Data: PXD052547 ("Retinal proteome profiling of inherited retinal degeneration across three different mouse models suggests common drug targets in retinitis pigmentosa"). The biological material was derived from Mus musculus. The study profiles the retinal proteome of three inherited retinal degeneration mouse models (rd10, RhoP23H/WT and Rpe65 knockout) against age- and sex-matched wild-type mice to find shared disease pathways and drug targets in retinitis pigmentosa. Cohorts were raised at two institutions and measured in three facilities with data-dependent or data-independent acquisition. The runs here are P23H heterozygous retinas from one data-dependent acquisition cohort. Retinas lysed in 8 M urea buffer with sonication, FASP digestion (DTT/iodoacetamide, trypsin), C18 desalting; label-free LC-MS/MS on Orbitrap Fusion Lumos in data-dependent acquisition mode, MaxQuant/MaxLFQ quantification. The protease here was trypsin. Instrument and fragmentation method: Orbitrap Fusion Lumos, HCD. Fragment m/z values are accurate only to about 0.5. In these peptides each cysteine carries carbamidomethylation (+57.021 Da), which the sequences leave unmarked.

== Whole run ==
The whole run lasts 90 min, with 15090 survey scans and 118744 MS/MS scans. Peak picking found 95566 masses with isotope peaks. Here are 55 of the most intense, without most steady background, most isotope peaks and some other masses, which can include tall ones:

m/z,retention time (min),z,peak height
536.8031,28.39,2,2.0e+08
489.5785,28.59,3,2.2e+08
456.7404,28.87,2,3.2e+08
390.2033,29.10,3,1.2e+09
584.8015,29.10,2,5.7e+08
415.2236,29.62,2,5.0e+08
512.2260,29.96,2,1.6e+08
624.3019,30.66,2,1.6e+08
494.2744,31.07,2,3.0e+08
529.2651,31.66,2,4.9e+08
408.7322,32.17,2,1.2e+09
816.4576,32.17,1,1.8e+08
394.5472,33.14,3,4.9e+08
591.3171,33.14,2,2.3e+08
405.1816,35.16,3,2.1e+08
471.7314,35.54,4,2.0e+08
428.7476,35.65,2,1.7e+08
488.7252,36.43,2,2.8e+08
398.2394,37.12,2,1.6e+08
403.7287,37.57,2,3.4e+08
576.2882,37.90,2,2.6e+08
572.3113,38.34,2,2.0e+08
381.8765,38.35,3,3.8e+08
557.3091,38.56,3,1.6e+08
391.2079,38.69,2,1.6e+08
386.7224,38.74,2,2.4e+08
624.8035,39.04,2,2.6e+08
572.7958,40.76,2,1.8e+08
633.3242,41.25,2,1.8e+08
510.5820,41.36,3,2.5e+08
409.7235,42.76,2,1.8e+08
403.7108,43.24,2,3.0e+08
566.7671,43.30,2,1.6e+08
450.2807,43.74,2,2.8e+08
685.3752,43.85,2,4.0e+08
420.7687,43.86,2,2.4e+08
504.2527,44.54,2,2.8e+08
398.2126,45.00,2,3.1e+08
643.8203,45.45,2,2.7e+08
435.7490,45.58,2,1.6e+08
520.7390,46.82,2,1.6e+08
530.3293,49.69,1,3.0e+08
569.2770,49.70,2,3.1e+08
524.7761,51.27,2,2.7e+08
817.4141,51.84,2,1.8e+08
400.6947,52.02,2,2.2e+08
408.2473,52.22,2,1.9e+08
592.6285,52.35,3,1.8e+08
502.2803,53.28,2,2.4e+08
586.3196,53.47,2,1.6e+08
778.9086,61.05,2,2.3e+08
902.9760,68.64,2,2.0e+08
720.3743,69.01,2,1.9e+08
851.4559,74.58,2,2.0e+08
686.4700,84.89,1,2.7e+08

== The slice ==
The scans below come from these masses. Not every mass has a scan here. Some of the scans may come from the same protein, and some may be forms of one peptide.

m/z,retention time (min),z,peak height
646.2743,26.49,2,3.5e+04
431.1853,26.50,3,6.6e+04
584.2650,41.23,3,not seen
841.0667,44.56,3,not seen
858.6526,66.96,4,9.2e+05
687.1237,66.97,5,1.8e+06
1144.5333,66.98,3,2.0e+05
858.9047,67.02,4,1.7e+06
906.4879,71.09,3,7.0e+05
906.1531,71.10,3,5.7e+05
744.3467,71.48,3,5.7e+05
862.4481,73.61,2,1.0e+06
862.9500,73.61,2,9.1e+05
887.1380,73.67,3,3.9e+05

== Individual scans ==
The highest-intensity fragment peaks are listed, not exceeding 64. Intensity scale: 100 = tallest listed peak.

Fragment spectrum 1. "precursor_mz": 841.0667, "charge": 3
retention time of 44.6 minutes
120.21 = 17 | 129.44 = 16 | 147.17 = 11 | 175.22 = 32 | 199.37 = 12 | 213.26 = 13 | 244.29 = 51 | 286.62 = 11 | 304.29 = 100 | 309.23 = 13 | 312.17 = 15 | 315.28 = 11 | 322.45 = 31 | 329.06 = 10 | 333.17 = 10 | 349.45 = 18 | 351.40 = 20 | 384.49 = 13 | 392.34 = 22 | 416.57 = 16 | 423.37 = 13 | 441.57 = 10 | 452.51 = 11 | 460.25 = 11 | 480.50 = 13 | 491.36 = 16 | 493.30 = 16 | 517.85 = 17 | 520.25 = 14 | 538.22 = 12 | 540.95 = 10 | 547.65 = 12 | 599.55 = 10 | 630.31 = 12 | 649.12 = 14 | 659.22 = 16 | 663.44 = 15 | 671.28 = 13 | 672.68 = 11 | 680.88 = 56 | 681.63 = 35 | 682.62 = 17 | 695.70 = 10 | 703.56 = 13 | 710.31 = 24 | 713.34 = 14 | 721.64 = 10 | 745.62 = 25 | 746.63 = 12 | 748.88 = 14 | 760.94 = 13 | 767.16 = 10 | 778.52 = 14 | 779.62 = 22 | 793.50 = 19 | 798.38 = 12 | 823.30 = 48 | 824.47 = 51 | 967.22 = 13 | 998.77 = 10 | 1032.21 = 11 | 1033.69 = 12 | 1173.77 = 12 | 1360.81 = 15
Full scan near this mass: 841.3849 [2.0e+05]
Candidate sequences:
1. SPGPGPGPGAGAGAEPGATGGSSHFISSR via the M+1 peak (55%)
Ions assigned: [(120.21, "F immonium"), (175.22, "y1"), (244.29, "y2-18"), (349.45, "y3"), (493.30, "b6"), (517.85, "y10^2"), (649.12, "b17-18^2"), (680.88, "y14^2"), (745.62, "y15^2"), (779.62, "y27^3"), (1173.77, "b28^2"), (1360.81, "y14")]

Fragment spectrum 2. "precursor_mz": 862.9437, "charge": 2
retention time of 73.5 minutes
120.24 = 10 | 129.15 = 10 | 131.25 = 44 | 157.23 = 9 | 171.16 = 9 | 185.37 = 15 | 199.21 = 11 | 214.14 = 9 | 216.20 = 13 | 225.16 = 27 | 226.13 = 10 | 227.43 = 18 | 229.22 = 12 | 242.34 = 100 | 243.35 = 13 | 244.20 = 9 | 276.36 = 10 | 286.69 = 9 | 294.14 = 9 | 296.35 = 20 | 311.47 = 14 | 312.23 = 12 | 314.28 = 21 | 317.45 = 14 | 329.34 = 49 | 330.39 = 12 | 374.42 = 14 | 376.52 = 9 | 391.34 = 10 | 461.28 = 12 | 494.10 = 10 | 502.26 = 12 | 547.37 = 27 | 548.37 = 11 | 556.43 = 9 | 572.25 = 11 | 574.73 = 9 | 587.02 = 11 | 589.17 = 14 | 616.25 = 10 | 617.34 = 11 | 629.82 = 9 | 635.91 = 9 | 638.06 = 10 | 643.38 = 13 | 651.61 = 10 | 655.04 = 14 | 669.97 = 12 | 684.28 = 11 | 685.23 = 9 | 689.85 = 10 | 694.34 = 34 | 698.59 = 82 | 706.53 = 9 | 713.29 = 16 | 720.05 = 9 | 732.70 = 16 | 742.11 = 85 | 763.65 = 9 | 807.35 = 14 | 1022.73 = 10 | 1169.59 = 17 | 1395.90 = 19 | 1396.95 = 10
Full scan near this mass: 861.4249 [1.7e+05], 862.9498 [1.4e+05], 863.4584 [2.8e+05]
Candidate sequences:
1. LQSPEFQSLFTEGLK via the M+1 peak (80%)
2. LQ[+0.9840]SPEFQSLFTEGLK (10%)
A deamidated peptide is hard to tell from a heavier isotope of the unmodified one.
Ions assigned for the first candidate: [(120.24, "F immonium"), (129.15, "y1-18"), (214.14, "a2"), (225.16, "b2-17"), (242.34, "b2"), (317.45, "y3"), (329.34, "b3"), (547.37, "y5"), (548.37, "y5+i"), (694.34, "y6"), (698.59, "y12^2"), (742.11, "y13^2"), (807.35, "y7"), (1022.73, "y9"), (1169.59, "y10"), (1395.90, "y12"), (1396.95, "y12+i")]

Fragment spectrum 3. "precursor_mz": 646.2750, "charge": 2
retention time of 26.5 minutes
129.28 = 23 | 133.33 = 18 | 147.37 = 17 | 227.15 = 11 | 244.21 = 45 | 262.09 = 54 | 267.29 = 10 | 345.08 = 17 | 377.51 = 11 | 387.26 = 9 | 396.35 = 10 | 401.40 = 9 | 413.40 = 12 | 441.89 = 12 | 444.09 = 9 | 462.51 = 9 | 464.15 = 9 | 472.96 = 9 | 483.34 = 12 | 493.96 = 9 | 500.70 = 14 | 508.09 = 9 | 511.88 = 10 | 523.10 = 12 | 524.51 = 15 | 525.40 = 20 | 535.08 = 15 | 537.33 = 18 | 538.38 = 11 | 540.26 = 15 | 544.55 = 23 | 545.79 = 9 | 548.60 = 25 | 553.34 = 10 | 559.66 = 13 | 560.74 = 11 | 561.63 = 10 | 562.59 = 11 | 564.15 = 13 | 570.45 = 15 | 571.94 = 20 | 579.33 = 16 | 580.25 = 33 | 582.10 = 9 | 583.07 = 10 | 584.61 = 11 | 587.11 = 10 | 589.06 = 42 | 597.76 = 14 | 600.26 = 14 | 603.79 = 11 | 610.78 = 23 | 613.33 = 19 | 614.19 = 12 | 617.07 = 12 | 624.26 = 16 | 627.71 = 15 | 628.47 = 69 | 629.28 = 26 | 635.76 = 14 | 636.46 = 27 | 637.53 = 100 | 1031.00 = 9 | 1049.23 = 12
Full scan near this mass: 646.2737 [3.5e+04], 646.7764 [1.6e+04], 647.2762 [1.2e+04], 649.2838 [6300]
Candidate sequences:
1. DQTSSHTSADDK (99%)
Ions assigned: [(227.15, "b2-17"), (244.21, "b2"), (262.09, "y2"), (345.08, "b3"), (387.26, "y7^2"), (535.08, "y5"), (589.06, "y11^2"), (636.46, "y6"), (637.53, "parent-18^2")]

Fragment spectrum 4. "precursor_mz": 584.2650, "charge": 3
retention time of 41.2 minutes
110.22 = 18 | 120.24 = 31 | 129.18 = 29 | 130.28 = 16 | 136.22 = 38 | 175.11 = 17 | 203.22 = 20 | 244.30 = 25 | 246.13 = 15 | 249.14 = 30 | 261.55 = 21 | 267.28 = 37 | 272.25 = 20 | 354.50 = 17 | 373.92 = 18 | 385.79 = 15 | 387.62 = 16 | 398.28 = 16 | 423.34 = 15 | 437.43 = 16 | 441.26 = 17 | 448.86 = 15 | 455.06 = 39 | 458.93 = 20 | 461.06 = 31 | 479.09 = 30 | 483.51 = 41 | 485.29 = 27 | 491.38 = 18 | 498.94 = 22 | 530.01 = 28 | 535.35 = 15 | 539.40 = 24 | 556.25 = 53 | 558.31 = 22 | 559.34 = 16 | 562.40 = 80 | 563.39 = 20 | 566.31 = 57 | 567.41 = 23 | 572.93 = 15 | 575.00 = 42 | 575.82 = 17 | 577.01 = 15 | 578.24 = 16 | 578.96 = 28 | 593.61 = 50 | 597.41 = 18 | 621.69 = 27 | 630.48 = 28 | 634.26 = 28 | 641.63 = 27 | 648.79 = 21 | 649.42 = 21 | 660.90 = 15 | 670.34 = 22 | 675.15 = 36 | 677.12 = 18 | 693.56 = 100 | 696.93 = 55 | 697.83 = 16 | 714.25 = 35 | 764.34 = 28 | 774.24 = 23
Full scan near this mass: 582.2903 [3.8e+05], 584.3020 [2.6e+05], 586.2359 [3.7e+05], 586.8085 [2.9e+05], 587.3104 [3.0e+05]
Candidate sequences:
1. KEEEEEAAAAMATEGGK (99%)
Ions assigned: [(129.18, "y1-18"), (423.34, "b7^2"), (458.93, "b8^2"), (491.38, "y5"), (530.01, "b10^2"), (562.40, "y6"), (563.39, "y6+i"), (693.56, "y7"), (764.34, "y8"), (774.24, "b6 or b15^2")]

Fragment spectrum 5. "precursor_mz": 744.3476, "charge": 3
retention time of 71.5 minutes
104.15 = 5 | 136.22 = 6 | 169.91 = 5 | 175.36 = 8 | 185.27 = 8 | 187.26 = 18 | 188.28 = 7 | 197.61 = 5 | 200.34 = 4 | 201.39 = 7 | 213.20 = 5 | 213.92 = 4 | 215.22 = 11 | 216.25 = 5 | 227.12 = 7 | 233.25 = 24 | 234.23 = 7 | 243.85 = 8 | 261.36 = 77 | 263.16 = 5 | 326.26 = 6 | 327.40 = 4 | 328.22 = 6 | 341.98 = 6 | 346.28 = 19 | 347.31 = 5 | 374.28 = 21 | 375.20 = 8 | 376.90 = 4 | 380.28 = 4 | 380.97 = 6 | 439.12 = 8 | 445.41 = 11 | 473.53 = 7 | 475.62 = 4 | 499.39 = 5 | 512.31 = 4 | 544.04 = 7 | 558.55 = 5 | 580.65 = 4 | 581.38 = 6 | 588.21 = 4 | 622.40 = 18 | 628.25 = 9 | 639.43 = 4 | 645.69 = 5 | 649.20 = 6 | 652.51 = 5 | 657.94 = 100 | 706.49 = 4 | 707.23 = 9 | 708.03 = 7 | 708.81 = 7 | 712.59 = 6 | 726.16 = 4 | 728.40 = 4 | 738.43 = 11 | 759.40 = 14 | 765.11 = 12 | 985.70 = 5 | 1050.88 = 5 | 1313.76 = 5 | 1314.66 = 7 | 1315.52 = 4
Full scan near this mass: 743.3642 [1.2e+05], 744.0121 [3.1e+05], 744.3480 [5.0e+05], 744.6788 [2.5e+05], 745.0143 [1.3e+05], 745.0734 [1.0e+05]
Candidate sequences:
1. MEIVDDDVPSLWAHGFQDR via the M+1 peak (65%)
Ions assigned: [(233.25, "a2"), (261.36, "b2"), (346.28, "a3"), (374.28, "b3"), (380.28, "y6^2"), (445.41, "a4"), (588.21, "b5"), (622.40, "y5"), (707.23, "y12^2"), (738.43, "parent-18^3"), (759.40, "y6"), (985.70, "y17^2"), (1313.76, "y11")]

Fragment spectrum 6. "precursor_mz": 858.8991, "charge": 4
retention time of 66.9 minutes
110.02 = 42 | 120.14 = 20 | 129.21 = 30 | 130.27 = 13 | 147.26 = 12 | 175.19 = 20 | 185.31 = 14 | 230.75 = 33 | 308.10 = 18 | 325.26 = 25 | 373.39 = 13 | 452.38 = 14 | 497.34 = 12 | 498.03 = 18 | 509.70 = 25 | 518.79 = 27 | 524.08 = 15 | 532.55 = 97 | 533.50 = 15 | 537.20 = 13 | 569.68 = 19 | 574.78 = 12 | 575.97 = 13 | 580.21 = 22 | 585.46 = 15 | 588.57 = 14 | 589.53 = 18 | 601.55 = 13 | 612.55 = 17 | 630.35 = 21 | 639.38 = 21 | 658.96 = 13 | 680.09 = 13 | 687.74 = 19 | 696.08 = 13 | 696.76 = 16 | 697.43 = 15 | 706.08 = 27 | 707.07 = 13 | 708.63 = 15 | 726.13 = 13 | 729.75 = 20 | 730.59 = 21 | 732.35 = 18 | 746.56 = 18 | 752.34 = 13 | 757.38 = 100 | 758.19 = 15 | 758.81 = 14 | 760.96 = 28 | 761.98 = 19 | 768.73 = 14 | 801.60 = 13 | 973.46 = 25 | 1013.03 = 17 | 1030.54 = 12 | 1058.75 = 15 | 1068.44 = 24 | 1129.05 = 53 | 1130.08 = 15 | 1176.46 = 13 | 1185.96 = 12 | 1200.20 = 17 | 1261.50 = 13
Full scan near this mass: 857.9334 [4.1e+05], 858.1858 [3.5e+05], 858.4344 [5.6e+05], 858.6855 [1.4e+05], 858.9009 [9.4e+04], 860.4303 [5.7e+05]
Candidate sequences:
1. EGSSHNWQHITDQ[+0.9840]IGMFCFTGLKPEQVER (25%)
2. EGSSHNWQHITDQIGMFCFTGLKPEQVER via the M+1 peak (5%)
Ions assigned for the first candidate: [(110.02, "H immonium"), (120.14, "F immonium"), (175.19, "y1"), (498.03, "b5"), (532.55, "b9^2"), (639.38, "b11^2"), (696.76, "b12^2"), (732.35, "y12^2"), (757.38, "y6"), (758.19, "y6+i"), (1129.05, "y19^2"), (1176.46, "b10"), (1185.96, "y20^2")]

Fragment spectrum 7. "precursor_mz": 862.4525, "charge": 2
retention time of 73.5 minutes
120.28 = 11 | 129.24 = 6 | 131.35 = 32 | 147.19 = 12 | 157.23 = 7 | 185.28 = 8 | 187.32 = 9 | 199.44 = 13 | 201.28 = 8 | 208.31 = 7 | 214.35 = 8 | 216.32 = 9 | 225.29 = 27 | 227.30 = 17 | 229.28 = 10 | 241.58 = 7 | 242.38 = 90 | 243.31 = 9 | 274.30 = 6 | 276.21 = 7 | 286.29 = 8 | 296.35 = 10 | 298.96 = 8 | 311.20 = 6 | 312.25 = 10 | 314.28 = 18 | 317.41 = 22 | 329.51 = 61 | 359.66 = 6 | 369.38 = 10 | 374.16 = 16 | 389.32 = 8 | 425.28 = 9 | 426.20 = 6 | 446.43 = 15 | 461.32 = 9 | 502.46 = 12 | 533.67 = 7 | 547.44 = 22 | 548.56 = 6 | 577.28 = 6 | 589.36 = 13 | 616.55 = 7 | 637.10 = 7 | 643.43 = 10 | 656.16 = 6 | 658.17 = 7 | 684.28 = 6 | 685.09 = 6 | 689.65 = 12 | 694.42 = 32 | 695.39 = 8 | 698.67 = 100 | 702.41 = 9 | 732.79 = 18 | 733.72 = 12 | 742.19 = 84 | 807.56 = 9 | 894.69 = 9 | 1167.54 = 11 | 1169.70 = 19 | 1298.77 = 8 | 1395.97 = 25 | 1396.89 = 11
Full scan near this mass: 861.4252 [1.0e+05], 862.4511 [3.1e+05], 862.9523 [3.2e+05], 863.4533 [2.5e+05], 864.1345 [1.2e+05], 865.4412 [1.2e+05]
Candidate sequences:
1. LQSPEFQSLFTEGLK (99%)
Ions assigned: [(120.28, "F immonium"), (129.24, "y1-18"), (147.19, "y1"), (214.35, "a2"), (225.29, "b2-17"), (242.38, "b2"), (311.20, "b3-18"), (312.25, "b3-17"), (317.41, "y3"), (329.51, "b3"), (446.43, "y4"), (547.44, "y5"), (548.56, "y5+i"), (689.65, "y12-18^2"), (694.42, "y6"), (695.39, "y6+i"), (698.67, "y12^2"), (702.41, "b6"), (742.19, "y13^2"), (807.56, "y7"), (894.69, "y8"), (1169.70, "y10"), (1298.77, "y11"), (1395.97, "y12"), (1396.89, "y12+i")]

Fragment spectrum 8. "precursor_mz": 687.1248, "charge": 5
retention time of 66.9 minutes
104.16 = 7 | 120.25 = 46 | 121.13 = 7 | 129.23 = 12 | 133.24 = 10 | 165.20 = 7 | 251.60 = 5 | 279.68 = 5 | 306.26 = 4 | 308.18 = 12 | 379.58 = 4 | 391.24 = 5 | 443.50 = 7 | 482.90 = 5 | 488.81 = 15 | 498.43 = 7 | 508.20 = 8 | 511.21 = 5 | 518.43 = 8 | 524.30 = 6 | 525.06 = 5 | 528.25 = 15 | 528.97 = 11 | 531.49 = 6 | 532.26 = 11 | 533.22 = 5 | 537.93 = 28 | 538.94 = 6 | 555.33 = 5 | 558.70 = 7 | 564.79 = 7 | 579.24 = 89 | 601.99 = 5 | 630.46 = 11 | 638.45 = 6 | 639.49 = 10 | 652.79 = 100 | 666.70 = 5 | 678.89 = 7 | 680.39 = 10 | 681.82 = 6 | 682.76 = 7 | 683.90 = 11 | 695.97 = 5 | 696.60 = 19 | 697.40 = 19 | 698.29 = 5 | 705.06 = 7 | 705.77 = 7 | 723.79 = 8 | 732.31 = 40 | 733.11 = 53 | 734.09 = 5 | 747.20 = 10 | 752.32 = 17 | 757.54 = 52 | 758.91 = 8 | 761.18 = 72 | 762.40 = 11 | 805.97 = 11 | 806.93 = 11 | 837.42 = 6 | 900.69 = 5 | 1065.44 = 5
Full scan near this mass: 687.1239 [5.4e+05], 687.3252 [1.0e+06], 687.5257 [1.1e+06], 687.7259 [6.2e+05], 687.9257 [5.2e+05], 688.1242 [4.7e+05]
Candidate sequences:
1. EGSSHNWQHITDQIGMFCFTGLKPEQVER (99%)
Ions assigned: [(104.16, "M immonium"), (120.25, "F immonium"), (528.25, "y9^2"), (531.49, "y4"), (532.26, "b9^2"), (579.24, "y10^2"), (639.49, "b11^2"), (652.79, "y11^2"), (683.90, "parent-18^5"), (732.31, "y12^2"), (757.54, "y6"), (761.18, "b13^2"), (805.97, "y13^2")]

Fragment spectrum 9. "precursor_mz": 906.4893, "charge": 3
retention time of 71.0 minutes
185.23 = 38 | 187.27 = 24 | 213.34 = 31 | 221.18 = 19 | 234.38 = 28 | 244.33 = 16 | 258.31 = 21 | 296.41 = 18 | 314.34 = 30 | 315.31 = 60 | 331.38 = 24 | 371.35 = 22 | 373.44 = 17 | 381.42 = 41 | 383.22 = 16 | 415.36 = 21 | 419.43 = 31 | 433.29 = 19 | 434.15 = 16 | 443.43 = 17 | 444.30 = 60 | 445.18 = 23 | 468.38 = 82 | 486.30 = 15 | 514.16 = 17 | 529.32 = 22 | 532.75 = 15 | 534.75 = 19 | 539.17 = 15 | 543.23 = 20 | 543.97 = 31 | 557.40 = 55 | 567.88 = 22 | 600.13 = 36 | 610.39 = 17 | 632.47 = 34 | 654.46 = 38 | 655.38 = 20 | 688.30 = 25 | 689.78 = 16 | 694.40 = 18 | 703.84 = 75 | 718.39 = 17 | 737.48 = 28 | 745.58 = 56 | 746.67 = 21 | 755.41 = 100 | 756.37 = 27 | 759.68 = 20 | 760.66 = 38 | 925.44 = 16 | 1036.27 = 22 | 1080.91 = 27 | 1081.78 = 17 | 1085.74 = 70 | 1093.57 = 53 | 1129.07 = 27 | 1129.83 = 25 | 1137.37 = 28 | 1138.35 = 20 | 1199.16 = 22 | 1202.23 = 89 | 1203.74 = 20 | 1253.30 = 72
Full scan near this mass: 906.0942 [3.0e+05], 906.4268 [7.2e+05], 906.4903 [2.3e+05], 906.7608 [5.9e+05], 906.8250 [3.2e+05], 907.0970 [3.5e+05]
Candidate sequences:
1. VLTFALSEEVRPQDTVSVIGGVAGGSK via the M+1 peak (85%)
Ions assigned: [(185.23, "a2"), (213.34, "b2"), (234.38, "y2"), (296.41, "b3-18"), (314.34, "b3"), (373.44, "y9^2"), (419.43, "y5"), (443.43, "b4-18"), (632.47, "y8"), (688.30, "y15^2"), (745.58, "y9"), (746.67, "y9+i"), (1093.57, "y22^2"), (1129.07, "y23^2"), (1202.23, "y24^2")]

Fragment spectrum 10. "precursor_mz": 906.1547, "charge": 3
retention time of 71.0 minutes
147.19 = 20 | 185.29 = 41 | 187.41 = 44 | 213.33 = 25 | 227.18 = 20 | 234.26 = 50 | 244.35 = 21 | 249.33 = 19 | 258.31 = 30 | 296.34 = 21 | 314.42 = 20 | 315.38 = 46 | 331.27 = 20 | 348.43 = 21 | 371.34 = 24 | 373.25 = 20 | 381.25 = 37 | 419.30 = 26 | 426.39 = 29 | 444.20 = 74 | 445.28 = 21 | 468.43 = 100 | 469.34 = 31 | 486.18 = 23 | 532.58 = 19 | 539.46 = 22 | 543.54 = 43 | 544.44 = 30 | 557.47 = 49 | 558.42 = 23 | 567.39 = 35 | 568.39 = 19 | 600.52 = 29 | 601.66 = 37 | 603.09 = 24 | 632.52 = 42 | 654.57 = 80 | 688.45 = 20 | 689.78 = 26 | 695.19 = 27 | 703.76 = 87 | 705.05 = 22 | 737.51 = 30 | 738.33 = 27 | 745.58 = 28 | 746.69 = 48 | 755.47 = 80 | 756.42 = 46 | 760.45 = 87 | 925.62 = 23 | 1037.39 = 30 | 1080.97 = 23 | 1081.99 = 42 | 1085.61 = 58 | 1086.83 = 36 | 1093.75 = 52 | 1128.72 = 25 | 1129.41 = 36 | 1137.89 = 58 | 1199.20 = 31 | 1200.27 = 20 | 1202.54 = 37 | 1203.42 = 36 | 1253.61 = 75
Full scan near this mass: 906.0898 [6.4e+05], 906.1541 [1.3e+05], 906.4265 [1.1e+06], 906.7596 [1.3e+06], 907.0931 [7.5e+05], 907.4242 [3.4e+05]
Candidate sequences:
1. VLTFALSEEVRPQDTVSVIGGVAGGSK (90%)
Ions assigned: [(147.19, "y1"), (185.29, "a2"), (213.33, "b2"), (234.26, "y2"), (296.34, "b3-18"), (348.43, "y4"), (373.25, "y9^2"), (419.30, "y5"), (543.54, "y17^3"), (632.52, "y8"), (745.58, "y9"), (1128.72, "y23^2"), (1202.54, "y24^2")]

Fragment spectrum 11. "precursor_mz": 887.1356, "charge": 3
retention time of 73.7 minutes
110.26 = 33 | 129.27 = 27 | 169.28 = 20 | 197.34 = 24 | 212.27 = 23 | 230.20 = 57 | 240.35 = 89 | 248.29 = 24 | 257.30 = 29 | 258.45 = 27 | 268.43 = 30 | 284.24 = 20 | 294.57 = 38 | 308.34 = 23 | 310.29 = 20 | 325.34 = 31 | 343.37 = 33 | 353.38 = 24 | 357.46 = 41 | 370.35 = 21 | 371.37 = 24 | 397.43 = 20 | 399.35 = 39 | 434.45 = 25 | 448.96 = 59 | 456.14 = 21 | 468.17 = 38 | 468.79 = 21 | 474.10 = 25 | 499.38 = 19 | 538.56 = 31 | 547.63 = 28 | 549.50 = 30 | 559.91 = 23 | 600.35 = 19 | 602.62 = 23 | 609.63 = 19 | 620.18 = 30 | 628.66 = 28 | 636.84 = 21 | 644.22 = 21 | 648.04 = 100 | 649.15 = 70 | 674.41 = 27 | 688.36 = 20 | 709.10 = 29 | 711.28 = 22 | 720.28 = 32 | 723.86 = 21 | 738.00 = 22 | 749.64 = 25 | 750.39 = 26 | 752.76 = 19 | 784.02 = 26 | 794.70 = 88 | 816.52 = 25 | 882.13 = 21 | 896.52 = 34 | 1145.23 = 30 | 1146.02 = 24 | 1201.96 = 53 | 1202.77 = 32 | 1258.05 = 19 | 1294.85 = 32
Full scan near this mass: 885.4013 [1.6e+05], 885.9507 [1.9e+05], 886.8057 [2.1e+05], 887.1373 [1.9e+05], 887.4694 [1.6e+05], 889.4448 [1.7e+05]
Candidate sequences:
1. QQLDSTIGIHPVCAEIFTTLSVTK via the M+1 peak (30%)
2. Q[+0.9840]QLDSTIGIHPVCAEIFTTLSVTK (5%)
Ions assigned for the first candidate: [(110.26, "H immonium"), (129.27, "b2^2 or y1-18"), (248.29, "y2"), (257.30, "b2"), (370.35, "b3"), (434.45, "y4"), (448.96, "y8^2"), (547.63, "b10^2 or y5"), (749.64, "y7"), (816.52, "b15-18^2"), (882.13, "b16^2"), (896.52, "y8"), (1145.23, "y21^2"), (1201.96, "y22^2")]

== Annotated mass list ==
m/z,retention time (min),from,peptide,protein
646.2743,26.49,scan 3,DQTSSHTSADDK,Glyr1
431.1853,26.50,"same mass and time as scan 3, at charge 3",DQTSSHTSADDK,Glyr1
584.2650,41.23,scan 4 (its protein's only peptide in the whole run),KEEEEEAAAAMATEGGK,Sp4 (rests on one peptide)
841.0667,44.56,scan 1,SPGPGPGPGAGAGAEPGATGGSSHFISSR via the M+1 peak (uncertain),"Atad2b, if the peptide is right"
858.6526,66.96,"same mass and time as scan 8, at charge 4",EGSSHNWQHITDQIGMFCFTGLKPEQVER,Got2
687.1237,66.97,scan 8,EGSSHNWQHITDQIGMFCFTGLKPEQVER,Got2
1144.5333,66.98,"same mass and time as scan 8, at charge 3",EGSSHNWQHITDQIGMFCFTGLKPEQVER,Got2
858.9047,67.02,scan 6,EGSSHNWQHITDQ[+0.9840]IGMFCFTGLKPEQVER (only a guess),"Got2, if the peptide is right"
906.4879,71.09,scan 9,VLTFALSEEVRPQDTVSVIGGVAGGSK via the M+1 peak,Npepps
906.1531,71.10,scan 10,VLTFALSEEVRPQDTVSVIGGVAGGSK,Npepps
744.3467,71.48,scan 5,MEIVDDDVPSLWAHGFQDR via the M+1 peak (uncertain),"Crybb3, if the peptide is right"
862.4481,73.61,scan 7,LQSPEFQSLFTEGLK,Trnt1
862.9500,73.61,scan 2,LQSPEFQSLFTEGLK via the M+1 peak (uncertain),Trnt1
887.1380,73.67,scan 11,QQLDSTIGIHPVCAEIFTTLSVTK via the M+1 peak (only a guess),"Txnrd1, if the peptide is right"